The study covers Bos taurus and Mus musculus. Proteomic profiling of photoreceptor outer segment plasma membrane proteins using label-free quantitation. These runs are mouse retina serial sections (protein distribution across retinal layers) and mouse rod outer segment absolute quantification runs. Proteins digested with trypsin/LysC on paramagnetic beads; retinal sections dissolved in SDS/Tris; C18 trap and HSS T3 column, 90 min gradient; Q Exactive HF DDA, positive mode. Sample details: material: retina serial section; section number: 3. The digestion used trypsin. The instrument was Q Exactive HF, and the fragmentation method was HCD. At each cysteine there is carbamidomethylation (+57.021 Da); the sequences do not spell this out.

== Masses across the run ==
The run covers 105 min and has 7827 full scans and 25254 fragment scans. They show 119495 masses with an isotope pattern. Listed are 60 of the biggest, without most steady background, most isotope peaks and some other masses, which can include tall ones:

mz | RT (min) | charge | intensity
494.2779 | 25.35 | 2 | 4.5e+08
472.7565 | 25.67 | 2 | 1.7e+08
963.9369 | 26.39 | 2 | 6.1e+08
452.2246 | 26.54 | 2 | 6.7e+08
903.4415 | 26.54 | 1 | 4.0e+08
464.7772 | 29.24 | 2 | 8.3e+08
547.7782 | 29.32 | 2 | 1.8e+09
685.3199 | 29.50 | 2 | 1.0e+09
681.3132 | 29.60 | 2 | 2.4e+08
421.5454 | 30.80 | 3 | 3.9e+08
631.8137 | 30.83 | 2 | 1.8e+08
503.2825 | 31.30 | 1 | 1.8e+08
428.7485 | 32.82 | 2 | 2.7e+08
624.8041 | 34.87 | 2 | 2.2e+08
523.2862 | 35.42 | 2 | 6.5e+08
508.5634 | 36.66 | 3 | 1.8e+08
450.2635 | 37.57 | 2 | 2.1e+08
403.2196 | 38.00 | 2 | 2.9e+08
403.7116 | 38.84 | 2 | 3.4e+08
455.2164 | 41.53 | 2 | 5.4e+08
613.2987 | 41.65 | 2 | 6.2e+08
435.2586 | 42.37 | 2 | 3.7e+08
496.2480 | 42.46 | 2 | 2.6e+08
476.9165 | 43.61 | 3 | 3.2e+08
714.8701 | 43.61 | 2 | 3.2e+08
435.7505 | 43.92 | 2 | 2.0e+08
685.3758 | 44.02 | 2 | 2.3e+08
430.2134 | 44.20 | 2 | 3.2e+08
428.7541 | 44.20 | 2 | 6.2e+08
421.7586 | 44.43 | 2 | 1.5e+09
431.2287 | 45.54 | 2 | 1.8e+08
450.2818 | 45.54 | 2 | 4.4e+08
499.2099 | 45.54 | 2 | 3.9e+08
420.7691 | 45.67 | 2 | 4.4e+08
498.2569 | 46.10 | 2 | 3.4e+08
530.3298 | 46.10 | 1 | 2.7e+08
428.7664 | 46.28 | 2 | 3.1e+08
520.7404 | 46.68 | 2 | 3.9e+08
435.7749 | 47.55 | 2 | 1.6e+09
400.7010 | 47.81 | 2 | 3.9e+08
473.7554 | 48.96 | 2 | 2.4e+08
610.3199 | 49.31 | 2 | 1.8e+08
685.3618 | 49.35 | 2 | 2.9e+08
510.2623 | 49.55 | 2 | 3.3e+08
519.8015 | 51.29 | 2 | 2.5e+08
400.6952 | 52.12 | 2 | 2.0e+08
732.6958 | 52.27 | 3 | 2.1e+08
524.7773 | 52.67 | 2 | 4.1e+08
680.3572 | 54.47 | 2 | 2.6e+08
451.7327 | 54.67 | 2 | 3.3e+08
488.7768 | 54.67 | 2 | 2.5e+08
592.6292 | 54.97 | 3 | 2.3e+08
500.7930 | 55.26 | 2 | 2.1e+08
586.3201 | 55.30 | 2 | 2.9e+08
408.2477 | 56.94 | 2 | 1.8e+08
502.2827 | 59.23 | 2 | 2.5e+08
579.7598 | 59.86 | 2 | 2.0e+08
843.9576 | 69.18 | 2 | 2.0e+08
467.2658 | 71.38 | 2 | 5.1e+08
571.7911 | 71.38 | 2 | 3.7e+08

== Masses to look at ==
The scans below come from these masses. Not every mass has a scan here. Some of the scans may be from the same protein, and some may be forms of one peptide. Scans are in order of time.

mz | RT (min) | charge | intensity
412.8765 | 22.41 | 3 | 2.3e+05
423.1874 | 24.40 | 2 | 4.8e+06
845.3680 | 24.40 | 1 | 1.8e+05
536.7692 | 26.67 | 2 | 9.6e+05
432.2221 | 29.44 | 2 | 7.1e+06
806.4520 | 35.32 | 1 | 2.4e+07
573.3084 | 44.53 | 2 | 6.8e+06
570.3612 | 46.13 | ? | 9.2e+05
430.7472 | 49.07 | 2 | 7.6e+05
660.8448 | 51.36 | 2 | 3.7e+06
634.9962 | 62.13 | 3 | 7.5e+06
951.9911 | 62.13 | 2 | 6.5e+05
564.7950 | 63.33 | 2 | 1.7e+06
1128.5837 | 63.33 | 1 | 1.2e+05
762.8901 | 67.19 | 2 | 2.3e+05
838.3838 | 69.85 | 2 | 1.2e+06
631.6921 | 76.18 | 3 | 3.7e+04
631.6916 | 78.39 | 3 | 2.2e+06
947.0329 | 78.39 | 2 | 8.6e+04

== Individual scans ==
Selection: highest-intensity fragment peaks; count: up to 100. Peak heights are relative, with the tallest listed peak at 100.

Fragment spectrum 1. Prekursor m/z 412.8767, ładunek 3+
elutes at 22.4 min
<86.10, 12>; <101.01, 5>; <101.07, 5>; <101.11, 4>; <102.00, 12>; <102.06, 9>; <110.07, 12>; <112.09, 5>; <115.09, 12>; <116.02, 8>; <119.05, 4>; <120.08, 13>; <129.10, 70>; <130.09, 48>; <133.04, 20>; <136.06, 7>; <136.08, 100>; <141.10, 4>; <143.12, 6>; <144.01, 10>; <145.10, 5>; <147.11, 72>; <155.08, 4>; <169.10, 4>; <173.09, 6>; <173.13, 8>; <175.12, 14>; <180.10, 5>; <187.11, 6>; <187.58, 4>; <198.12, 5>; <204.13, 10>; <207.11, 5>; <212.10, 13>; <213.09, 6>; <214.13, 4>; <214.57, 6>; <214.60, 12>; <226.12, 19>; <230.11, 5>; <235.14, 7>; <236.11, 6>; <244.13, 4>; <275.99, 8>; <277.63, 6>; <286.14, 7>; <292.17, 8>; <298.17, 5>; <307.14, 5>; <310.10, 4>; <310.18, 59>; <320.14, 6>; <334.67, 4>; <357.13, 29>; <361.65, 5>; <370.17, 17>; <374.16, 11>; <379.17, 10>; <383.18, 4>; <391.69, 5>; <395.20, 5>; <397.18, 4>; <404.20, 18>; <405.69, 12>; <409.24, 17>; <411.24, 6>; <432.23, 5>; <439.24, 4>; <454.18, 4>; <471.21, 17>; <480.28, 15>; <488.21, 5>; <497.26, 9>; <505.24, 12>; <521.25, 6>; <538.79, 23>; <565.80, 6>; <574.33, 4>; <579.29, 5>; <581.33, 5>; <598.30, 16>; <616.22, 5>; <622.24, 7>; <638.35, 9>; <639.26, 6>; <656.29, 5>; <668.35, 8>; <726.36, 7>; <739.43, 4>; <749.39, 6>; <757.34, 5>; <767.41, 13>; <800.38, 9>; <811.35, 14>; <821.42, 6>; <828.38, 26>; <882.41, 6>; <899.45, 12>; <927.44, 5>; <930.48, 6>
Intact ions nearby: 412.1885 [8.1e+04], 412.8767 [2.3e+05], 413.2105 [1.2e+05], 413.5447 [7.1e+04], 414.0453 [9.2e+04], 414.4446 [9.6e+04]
Peak identities:
m/z 147.11: y1 +K
m/z 310.18: y2 +Y
m/z 409.24: y3 +V
m/z 480.28: y4 +A
m/z 581.33: y5 +T
m/z 638.35: y6 +G
m/z 432.23: y8^2+ +PQ
m/z 538.79: y10^2+ +GR
m/z 374.16: b3 +CGR
m/z 187.58: b3^2+
m/z 471.21: b4 +P
m/z 236.11: b4^2+
m/z 656.29: b6 +QG
m/z 757.34: b7 +T
m/z 379.17: b7^2+
m/z 828.38: b8 +A
m/z 927.44: b9 +V
m/z 129.10: y1-18
m/z 130.09: y1-17
m/z 292.17: y2-18
m/z 749.39: y7-17
m/z 357.13: b3-17
m/z 454.18: b4-17
m/z 639.26: b6-17
m/z 320.14: b6-17^2+
m/z 370.17: b7-18^2+
m/z 811.35: b8-17
m/z 405.69: b8-18^2+
m/z 133.04: a1
m/z 800.38: a8
m/z 899.45: a9
m/z 145.10: internal TA-28
m/z 155.08: internal TA-18
m/z 173.09: internal TA
m/z 198.12: internal PQ-28
m/z 212.10: internal GTA-18
m/z 214.13: internal GR
m/z 226.12: internal PQ
m/z 230.11: internal GTA
m/z 101.07: immonium Q
m/z 101.11: immonium K
m/z 112.09: immonium R-17
m/z 136.08: immonium Y
Top candidate: CGRPQGTAVYK
P(correct): 99%

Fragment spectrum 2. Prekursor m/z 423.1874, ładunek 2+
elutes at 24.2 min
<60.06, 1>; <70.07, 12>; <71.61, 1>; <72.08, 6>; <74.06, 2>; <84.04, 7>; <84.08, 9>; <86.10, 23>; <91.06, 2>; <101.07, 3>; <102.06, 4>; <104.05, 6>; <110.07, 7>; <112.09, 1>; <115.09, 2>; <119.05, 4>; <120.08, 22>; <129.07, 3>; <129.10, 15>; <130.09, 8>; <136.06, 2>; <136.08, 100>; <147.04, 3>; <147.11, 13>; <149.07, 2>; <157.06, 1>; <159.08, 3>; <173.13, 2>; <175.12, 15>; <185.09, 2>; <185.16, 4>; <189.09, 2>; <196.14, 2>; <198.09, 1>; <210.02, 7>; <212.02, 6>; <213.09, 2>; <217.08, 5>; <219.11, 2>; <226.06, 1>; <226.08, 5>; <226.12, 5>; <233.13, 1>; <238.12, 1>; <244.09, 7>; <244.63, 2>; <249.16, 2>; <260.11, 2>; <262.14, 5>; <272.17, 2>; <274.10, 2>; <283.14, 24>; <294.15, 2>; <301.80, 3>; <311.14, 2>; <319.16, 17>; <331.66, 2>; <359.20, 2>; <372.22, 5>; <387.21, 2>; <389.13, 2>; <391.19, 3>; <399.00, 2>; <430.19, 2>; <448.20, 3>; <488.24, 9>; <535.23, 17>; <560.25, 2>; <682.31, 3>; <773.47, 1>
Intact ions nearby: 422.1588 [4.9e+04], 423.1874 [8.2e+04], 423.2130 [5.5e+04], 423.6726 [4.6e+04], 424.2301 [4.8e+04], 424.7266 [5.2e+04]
Peak identities:
m/z 147.11: y1 +K
m/z 262.14: y2 +D
m/z 319.16: y3 +G
m/z 448.20: y4 +E
m/z 535.23: y5 +S
m/z 682.31: y6 +F
m/z 311.14: b2 +YF
m/z 129.10: y1-18
m/z 130.09: y1-17
m/z 430.19: y4-18
m/z 283.14: a2
m/z 189.09: internal SE-28
m/z 217.08: internal SE
m/z 274.10: internal SEG
m/z 389.13: internal SEGD
m/z 84.04: immonium E-18
m/z 84.08: immonium K-17
m/z 102.06: immonium E
m/z 120.08: immonium F
m/z 136.08: immonium Y
Top candidate: YFSEGDK
P(correct): 99%

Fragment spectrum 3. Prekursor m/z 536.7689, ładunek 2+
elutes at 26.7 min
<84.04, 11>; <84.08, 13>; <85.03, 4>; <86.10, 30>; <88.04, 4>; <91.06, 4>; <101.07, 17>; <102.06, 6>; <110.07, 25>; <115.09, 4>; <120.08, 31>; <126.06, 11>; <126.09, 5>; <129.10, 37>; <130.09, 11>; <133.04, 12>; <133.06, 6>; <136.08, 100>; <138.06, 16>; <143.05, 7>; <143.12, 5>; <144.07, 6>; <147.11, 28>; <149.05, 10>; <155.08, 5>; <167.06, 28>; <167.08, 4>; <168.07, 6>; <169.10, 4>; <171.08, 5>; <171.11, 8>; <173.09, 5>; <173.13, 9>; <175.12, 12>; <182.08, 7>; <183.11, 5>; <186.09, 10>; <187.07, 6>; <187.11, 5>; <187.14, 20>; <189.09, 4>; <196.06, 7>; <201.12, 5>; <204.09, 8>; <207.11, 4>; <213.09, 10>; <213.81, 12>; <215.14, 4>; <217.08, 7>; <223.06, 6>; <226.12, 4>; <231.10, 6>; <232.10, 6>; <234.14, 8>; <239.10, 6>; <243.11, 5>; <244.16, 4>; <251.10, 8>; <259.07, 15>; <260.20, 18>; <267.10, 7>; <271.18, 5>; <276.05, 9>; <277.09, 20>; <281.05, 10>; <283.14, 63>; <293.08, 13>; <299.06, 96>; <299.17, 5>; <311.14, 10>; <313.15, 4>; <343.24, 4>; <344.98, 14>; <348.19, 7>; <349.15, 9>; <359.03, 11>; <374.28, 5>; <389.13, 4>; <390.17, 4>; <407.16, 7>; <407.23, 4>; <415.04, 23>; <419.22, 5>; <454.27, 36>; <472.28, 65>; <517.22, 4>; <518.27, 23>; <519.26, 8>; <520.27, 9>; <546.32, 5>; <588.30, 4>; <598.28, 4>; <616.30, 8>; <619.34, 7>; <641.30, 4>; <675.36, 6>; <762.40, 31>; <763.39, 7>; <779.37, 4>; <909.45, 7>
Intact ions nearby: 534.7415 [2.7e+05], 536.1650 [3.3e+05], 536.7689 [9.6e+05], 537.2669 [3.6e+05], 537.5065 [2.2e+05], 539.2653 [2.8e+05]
Relative to scan 2, the neutral mass is about 227.16 Da heavier. Shared peaks include that scan's b2 and y1. Moved by the same mass: scan 2's y3 to 546.32 (y5 here), y4 to 675.36 (y6 here), y5 to 762.40 (y7 here), y6 to 909.45 (y8 here).
Peak identities:
m/z 147.11: y1 +K
m/z 374.28: y3 +KV
m/z 546.32: y5 +GD
m/z 675.36: y6 +E
m/z 762.40: y7 +S
m/z 909.45: y8 +F
m/z 311.14: b2 +YF
m/z 129.10: y1-18
m/z 130.09: y1-17
m/z 472.28: y4-17
m/z 283.14: a2
m/z 84.04: immonium E-18
m/z 84.08: immonium K-17
m/z 88.04: immonium D
m/z 102.06: immonium E
m/z 120.08: immonium F
m/z 136.08: immonium Y
Top candidate: YFSEGDKVK
P(correct): 99%

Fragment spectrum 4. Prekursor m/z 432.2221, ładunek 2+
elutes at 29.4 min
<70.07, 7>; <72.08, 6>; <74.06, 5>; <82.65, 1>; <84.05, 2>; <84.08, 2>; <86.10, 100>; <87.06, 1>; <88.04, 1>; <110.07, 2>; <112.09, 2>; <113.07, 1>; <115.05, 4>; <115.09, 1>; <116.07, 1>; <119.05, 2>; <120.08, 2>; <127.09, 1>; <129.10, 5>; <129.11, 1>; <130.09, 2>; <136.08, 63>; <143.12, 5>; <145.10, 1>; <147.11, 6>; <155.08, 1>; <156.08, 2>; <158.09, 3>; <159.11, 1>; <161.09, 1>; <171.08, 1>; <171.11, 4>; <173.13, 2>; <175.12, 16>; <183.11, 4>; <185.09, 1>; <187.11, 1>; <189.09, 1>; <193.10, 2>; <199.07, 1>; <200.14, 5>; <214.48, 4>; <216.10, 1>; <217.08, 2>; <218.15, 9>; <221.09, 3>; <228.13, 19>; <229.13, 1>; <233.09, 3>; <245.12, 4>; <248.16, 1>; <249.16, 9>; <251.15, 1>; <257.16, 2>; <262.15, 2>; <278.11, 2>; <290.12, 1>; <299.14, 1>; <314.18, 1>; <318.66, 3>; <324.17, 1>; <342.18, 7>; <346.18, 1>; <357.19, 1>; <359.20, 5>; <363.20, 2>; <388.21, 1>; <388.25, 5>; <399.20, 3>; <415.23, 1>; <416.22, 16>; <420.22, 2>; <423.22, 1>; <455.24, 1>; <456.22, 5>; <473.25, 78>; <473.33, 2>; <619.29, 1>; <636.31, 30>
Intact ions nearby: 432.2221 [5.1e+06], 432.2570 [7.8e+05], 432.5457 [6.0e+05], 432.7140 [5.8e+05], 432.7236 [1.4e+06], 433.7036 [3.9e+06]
Peak identities:
m/z 175.12: y1 +R
m/z 262.15: y2 +S
m/z 359.20: y3 +P
m/z 636.31: y5 +NY
m/z 318.66: y5^2+
m/z 228.13: b2 +NL
m/z 342.18: b3 +N
m/z 158.09: y1-17
m/z 245.12: y2-17
m/z 324.17: b3-18
m/z 87.06: a1
m/z 200.14: a2
m/z 314.18: a3
m/z 423.22: prec-18^2+
m/z 185.09: internal PS
m/z 278.11: internal NY
m/z 70.07: immonium P
m/z 86.10: immonium L/I
m/z 112.09: immonium R-17
m/z 129.11: immonium R
m/z 136.08: immonium Y
Top candidate: NLNYPSR
P(correct): 90%

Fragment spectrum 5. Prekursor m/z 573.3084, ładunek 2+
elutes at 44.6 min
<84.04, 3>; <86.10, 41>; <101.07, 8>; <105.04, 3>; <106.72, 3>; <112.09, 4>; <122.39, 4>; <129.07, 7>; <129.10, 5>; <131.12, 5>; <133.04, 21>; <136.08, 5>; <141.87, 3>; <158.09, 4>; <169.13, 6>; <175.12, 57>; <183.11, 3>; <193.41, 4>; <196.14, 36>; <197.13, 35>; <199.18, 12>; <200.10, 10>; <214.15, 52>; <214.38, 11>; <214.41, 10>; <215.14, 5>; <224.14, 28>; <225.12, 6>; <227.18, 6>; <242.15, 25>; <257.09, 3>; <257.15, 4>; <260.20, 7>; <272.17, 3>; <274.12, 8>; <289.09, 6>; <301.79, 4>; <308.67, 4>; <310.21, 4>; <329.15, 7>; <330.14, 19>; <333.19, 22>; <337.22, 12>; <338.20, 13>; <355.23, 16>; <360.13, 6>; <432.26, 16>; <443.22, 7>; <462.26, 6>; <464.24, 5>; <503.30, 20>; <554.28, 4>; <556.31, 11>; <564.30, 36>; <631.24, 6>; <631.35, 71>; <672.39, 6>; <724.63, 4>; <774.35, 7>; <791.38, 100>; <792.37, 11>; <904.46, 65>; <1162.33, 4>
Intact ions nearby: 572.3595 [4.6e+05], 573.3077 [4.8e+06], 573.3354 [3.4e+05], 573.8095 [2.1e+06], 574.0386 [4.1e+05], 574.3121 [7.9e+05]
Peak identities:
m/z 175.12: y1 +R
m/z 333.19: y3 +GT
m/z 432.26: y4 +V
m/z 503.30: y5 +A
m/z 631.35: y7 +GA
m/z 791.38: y8 +C
m/z 904.46: y9 +L
m/z 242.15: b2 +QL
m/z 355.23: b3 +L
m/z 158.09: y1-17
m/z 224.14: b2-18
m/z 225.12: b2-17
m/z 337.22: b3-18
m/z 338.20: b3-17
m/z 554.28: b5-18
m/z 101.07: a1
m/z 214.15: a2
m/z 564.30: prec-18^2+
m/z 129.07: internal GA
m/z 199.18: internal LL-28
m/z 200.10: internal GAA
m/z 227.18: internal LL
m/z 274.12: internal LC
m/z 289.09: internal CGA
m/z 360.13: internal CGAA
m/z 84.04: immonium Q-17
m/z 86.10: immonium L/I
m/z 112.09: immonium R-17
m/z 133.04: immonium C(cam)
Top candidate: QLLCGAAVGTR
P(correct): 99%

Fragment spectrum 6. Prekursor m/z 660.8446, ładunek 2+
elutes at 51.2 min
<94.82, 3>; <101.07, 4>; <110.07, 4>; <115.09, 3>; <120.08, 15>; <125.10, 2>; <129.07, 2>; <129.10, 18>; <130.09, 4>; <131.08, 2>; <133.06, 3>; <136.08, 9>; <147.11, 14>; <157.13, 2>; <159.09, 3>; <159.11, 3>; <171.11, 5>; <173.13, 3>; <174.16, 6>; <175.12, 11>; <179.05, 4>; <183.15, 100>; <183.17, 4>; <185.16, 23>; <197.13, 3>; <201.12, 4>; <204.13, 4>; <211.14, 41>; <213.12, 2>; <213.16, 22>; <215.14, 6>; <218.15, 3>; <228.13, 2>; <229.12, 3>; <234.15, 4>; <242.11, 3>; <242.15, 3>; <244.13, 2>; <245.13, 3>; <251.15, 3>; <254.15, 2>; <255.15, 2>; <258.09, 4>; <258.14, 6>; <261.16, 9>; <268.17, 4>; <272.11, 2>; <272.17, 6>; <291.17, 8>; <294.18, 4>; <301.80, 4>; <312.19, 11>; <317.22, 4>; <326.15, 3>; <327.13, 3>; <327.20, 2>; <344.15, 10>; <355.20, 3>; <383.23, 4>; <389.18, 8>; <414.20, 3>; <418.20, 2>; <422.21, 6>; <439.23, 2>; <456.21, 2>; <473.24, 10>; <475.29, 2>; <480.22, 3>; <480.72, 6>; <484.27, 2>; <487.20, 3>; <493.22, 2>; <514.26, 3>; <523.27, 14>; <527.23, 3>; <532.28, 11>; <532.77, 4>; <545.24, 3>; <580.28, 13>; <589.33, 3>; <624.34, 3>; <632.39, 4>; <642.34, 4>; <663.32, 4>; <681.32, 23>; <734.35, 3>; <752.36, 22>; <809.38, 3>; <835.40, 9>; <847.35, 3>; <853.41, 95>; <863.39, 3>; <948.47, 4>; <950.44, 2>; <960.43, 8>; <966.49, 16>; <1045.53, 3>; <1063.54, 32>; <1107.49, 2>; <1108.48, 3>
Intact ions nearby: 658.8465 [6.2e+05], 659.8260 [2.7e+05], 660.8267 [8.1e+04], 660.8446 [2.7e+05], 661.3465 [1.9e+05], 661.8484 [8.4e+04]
Peak identities:
m/z 147.11: y1 +K
m/z 234.15: y2 +S
m/z 291.17: y3 +G
m/z 422.21: y4 +M
m/z 580.28: y6 +GT
m/z 681.32: y7 +T
m/z 752.36: y8 +A
m/z 853.41: y9 +T
m/z 966.49: y10 +I
m/z 1063.54: y11 +P
m/z 532.28: y11^2+
m/z 258.14: b3 +SGI
m/z 355.20: b4 +P
m/z 129.10: y1-18
m/z 130.09: y1-17
m/z 663.32: y7-18
m/z 734.35: y8-18
m/z 835.40: y9-18
m/z 418.20: y9-18^2+
m/z 1045.53: y11-18
m/z 523.27: y11-18^2+
m/z 327.20: a4
m/z 268.17: internal GIP
m/z 294.18: internal PIT-18
m/z 312.19: internal PIT
m/z 383.23: internal PITA
m/z 484.27: internal PITAT
Top candidate: SGIPITATGTMGSK
P(correct): 99%

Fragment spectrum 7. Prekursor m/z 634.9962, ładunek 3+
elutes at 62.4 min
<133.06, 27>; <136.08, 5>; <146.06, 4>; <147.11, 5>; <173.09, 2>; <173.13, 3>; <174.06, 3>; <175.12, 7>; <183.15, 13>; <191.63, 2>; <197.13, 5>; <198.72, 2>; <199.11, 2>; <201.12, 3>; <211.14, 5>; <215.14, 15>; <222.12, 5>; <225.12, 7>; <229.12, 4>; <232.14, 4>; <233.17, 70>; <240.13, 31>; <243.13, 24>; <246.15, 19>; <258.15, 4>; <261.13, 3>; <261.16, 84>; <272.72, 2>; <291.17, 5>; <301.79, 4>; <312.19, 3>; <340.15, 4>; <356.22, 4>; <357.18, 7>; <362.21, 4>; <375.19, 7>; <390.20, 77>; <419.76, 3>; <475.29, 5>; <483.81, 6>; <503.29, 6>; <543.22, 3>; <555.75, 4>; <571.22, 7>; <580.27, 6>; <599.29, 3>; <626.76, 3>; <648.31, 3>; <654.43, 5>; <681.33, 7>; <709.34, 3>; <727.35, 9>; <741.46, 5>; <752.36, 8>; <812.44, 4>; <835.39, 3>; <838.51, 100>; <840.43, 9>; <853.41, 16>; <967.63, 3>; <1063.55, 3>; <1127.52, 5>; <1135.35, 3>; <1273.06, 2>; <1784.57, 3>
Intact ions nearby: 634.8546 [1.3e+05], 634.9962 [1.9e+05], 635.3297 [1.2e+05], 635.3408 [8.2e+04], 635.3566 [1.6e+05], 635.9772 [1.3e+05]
Against scan 6, the neutral mass is about 582.29 Da heavier. Recurring here: that scan's y1, y3, y6, y7, y8, y9 and y11. Moved by the same mass: that scan's b3 to 840.43 (b8 here).
Peak identities:
m/z 147.11: y1 +K
m/z 291.17: y3 +GS
m/z 580.27: y6 +GTM
m/z 681.33: y7 +T
m/z 752.36: y8 +A
m/z 853.41: y9 +T
m/z 1063.55: y11 +PI
m/z 727.35: b7
m/z 840.43: b8 +I
m/z 835.39: y9-18
m/z 225.12: b2-17
m/z 709.34: b7-18
m/z 812.44: a8
Top candidate: IQHGFSGIPITATGTMGSK
P(correct): 90%

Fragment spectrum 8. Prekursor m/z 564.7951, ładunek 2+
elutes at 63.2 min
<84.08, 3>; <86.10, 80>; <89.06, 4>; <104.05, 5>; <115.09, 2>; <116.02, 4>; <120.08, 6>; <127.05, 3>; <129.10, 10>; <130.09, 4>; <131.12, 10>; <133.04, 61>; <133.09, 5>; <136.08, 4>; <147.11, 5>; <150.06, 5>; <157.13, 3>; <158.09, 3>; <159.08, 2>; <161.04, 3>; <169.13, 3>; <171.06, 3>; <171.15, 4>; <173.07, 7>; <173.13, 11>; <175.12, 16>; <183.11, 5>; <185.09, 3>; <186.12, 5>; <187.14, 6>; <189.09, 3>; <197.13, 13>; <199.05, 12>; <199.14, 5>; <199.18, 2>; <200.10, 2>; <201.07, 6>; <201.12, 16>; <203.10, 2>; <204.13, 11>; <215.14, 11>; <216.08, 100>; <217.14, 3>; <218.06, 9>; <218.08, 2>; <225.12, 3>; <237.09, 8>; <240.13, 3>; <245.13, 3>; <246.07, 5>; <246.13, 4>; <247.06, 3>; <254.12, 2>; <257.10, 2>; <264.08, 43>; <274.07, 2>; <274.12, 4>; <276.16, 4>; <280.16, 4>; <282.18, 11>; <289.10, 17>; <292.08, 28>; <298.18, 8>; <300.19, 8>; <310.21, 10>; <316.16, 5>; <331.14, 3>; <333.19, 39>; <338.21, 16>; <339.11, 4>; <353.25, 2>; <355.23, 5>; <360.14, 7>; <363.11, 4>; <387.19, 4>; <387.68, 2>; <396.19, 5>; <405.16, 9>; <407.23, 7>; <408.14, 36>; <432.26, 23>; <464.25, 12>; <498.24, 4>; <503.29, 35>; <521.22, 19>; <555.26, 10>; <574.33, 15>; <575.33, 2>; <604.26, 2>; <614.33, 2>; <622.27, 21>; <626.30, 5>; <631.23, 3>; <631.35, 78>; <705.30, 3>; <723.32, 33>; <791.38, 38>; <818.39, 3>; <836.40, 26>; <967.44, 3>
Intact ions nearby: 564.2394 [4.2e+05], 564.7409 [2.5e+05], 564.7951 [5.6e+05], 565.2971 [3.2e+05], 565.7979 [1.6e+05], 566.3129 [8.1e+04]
Relative to scan 5, this peptide measures about 17.03 Da lighter. The peaks in common include that scan's y1, y3, y4, y5, y7 and y8. Shifted by that mass: that scan's b2 to 225.12, b3 to 338.21.
Peak identities:
m/z 175.12: y1 +R
m/z 276.16: y2 +T
m/z 333.19: y3 +G
m/z 432.26: y4 +V
m/z 503.29: y5 +A
m/z 574.33: y6 +A
m/z 631.35: y7 +G
m/z 791.38: y8 +C
m/z 396.19: y8^2+
m/z 225.12: b2 +[Gln->pyro-Glu]-QL
m/z 338.21: b3 +L
m/z 498.24: b4 +C
m/z 555.26: b5 +G
m/z 626.30: b6 +A
m/z 158.09: y1-17
m/z 316.16: y3-17
m/z 614.33: y7-17
m/z 387.19: y8-18^2+
m/z 387.68: y8-17^2+
m/z 836.40: b9-17
m/z 197.13: a2
m/z 310.21: a3
m/z 200.10: internal GAA
m/z 289.10: internal CGA
m/z 331.14: internal LCG
m/z 360.14: internal CGAA
m/z 86.10: immonium L/I
m/z 133.04: immonium C(cam)
Top candidate: [Gln->pyro-Glu]-QLLCGAAVGTR
P(correct): 99%

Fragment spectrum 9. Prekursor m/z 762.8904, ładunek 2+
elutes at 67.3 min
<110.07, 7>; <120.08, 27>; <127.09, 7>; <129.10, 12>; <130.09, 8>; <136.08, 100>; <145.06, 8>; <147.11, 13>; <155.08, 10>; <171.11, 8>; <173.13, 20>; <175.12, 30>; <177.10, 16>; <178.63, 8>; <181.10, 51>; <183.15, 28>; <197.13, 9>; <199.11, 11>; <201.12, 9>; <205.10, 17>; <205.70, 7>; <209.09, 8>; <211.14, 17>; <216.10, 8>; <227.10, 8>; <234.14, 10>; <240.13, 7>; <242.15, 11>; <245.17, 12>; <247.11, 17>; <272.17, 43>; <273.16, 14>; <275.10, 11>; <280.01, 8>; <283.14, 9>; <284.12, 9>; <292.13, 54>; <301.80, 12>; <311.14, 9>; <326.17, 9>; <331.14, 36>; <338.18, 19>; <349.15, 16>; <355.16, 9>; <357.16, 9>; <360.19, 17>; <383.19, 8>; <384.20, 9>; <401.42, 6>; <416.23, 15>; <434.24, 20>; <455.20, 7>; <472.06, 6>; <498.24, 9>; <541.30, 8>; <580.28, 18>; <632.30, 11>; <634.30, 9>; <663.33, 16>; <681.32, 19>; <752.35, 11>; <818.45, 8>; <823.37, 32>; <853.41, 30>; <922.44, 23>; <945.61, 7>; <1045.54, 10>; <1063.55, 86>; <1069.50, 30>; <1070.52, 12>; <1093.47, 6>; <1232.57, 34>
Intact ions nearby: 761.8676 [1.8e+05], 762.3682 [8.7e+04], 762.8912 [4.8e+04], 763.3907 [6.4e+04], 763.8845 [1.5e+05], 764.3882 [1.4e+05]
Against scan 6, this peptide measures about 204.09 Da heavier. Shared peaks include scan 6's y1, y2, y6, y7, y8, y9 and y11.
Peak identities:
m/z 147.11: y1 +K
m/z 234.14: y2 +S
m/z 580.28: y6
m/z 681.32: y7 +T
m/z 752.35: y8 +A
m/z 853.41: y9 +T
m/z 1063.55: y11 +PI
m/z 205.10: b2 +GF
m/z 292.13: b3 +S
m/z 349.15: b4 +G
m/z 129.10: y1-18
m/z 130.09: y1-17
m/z 273.16: y3-18
m/z 1045.54: y11-18
m/z 331.14: b4-18
m/z 177.10: a2
m/z 541.30: internal PITATG
m/z 120.08: immonium F
Top candidate: GFSGIPITATGTMGSK
P(correct): 99%

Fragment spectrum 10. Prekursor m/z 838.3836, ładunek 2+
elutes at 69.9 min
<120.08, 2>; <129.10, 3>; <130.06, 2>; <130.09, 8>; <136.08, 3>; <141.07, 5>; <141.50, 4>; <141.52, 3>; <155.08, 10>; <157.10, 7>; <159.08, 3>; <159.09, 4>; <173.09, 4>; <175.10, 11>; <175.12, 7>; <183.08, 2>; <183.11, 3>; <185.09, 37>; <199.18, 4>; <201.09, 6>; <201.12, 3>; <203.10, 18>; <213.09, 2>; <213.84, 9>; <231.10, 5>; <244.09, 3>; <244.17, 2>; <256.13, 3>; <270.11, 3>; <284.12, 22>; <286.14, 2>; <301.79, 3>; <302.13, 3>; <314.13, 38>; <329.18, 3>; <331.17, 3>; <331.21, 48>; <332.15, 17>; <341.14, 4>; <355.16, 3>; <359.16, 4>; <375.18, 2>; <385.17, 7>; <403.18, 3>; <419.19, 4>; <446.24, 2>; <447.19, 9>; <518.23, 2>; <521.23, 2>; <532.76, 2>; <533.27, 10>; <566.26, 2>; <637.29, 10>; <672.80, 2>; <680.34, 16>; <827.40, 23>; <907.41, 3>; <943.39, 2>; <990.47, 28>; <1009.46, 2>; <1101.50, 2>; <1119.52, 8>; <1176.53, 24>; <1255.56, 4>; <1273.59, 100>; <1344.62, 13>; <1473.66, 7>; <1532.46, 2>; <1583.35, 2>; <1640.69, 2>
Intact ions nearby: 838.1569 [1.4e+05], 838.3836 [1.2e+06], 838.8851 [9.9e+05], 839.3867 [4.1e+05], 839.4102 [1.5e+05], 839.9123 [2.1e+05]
Peak identities:
m/z 175.12: y1 +R
m/z 331.21: y3 +GV
m/z 446.24: y4 +D
m/z 533.27: y5 +S
m/z 680.34: y6 +F
m/z 827.40: y7 +F
m/z 990.47: y8 +Y
m/z 1119.52: y9 +E
m/z 1176.53: y10 +G
m/z 1273.59: y11 +P
m/z 637.29: y11^2+
m/z 1344.62: y12 +A
m/z 672.80: y12^2+
m/z 1473.66: y13 +E
m/z 203.10: b2 +TT
m/z 332.15: b3 +E
m/z 403.18: b4 +A
m/z 1101.50: y9-18
m/z 1255.56: y11-18
m/z 185.09: b2-18
m/z 314.13: b3-18
m/z 385.17: b4-18
m/z 175.10: a2
m/z 375.18: a4
m/z 129.10: internal GV-28
m/z 155.08: internal PG
m/z 157.10: internal GV
m/z 173.09: internal EA-28
m/z 183.08: internal EA-18
m/z 201.09: internal EA
m/z 213.09: internal TE-18
m/z 231.10: internal TE
m/z 284.12: internal PGE
m/z 302.13: internal TEA
m/z 355.16: internal EAPG
m/z 359.16: internal SDGV
m/z 447.19: internal PGEY
m/z 120.08: immonium F
m/z 136.08: immonium Y
Top candidate: TTEAPGEYFFSDGVR
P(correct): 99%

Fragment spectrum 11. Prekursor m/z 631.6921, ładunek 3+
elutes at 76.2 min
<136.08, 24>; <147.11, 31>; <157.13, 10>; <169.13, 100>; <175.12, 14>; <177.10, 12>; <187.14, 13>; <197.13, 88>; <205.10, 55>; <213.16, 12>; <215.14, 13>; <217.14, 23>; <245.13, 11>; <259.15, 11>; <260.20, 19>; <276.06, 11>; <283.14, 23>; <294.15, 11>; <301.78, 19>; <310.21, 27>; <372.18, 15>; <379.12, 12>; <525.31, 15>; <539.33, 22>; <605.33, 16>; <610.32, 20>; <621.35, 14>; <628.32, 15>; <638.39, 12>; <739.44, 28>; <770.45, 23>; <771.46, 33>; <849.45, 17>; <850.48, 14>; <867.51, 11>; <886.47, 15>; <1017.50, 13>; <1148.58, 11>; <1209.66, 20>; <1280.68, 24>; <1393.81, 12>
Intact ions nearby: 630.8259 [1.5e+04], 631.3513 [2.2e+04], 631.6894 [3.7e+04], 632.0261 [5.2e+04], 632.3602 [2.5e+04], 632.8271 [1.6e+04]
Peak identities:
m/z 147.11: y1 +K
m/z 539.33: y5
m/z 638.39: y6 +V
m/z 739.44: y7 +T
m/z 867.51: y8 +Q
m/z 1209.66: y12
m/z 605.33: y12^2+
m/z 1280.68: y13 +A
m/z 205.10: b2 +FG
m/z 850.48: y8-17
m/z 177.10: a2
m/z 294.15: internal VGH
m/z 310.21: internal PVI
Top candidate: FGVPVIADGGIQTVGHVVK
P(correct): 90%

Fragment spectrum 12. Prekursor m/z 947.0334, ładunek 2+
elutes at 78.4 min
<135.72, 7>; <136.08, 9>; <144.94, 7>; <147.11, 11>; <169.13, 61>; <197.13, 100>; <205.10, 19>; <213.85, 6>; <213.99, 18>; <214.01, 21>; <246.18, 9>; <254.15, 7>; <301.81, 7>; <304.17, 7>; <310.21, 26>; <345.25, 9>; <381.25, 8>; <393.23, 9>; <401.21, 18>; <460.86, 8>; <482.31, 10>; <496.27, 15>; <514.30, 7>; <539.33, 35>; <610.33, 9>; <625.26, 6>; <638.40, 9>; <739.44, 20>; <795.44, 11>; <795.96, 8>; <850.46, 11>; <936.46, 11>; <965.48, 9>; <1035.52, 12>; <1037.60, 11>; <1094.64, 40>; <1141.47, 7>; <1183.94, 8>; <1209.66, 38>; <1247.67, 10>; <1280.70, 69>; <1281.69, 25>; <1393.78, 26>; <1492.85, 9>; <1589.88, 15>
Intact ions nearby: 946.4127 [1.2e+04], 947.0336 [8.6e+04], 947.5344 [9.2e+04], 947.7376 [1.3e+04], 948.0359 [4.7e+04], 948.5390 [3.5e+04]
The same neutral mass as scan 11, at another charge, but 2 min later. Shared peaks include scan 11's b2, y1, y5, y6, y7, y12 and y13.
Peak identities:
m/z 147.11: y1 +K
m/z 246.18: y2 +V
m/z 345.25: y3 +V
m/z 482.31: y4 +H
m/z 539.33: y5 +G
m/z 638.40: y6 +V
m/z 739.44: y7 +T
m/z 1037.60: y10 +GIQ
m/z 1094.64: y11 +G
m/z 1209.66: y12 +D
m/z 1280.70: y13 +A
m/z 1393.78: y14 +I
m/z 1492.85: y15 +V
m/z 1589.88: y16 +P
m/z 795.44: y16^2+
m/z 205.10: b2 +FG
m/z 304.17: b3 +V
m/z 401.21: b4 +P
m/z 850.46: y8-17
m/z 169.13: internal VP-28
m/z 197.13: internal VP
m/z 254.15: internal GVP
m/z 310.21: internal PVI
m/z 381.25: internal PVIA
Top candidate: FGVPVIADGGIQTVGHVVK
P(correct): 99%

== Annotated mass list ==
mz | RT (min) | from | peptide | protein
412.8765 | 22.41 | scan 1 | CGRPQGTAVYK | Impdh1
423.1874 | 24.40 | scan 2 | YFSEGDK | Impdh1
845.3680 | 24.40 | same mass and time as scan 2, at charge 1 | YFSEGDK | Impdh1
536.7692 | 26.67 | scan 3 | YFSEGDKVK | Impdh1
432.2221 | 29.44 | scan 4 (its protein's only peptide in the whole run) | NLNYPSR | PPL (rests on one peptide)
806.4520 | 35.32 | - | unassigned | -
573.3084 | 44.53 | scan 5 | QLLCGAAVGTR | Impdh1
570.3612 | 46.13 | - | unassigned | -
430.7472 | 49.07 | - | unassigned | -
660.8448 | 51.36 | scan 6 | SGIPITATGTMGSK | Impdh1
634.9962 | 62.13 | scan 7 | IQHGFSGIPITATGTMGSK | Impdh1
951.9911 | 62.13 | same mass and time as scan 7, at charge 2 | IQHGFSGIPITATGTMGSK | Impdh1
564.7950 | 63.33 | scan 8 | [Gln->pyro-Glu]-QLLCGAAVGTR | Impdh1
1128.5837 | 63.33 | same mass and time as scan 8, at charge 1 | [Gln->pyro-Glu]-QLLCGAAVGTR | Impdh1
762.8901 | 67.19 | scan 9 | GFSGIPITATGTMGSK | Impdh1
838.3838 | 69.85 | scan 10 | TTEAPGEYFFSDGVR | Impdh1
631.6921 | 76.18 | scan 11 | FGVPVIADGGIQTVGHVVK | Impdh1
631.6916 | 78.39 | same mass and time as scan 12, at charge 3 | FGVPVIADGGIQTVGHVVK | Impdh1
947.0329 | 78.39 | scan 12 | FGVPVIADGGIQTVGHVVK | Impdh1

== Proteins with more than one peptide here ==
- Scans 1, 2, 3, 5, 6, 7, 8, 9, 10, 11 and 12: 9 peptides of Inosine-5'-monophosphate dehydrogenase 1 (Impdh1, P50096). These scans cover residues 135-153, 243-253, 339-349, 357-375, 393-407 and 430-438 of its 514 residues.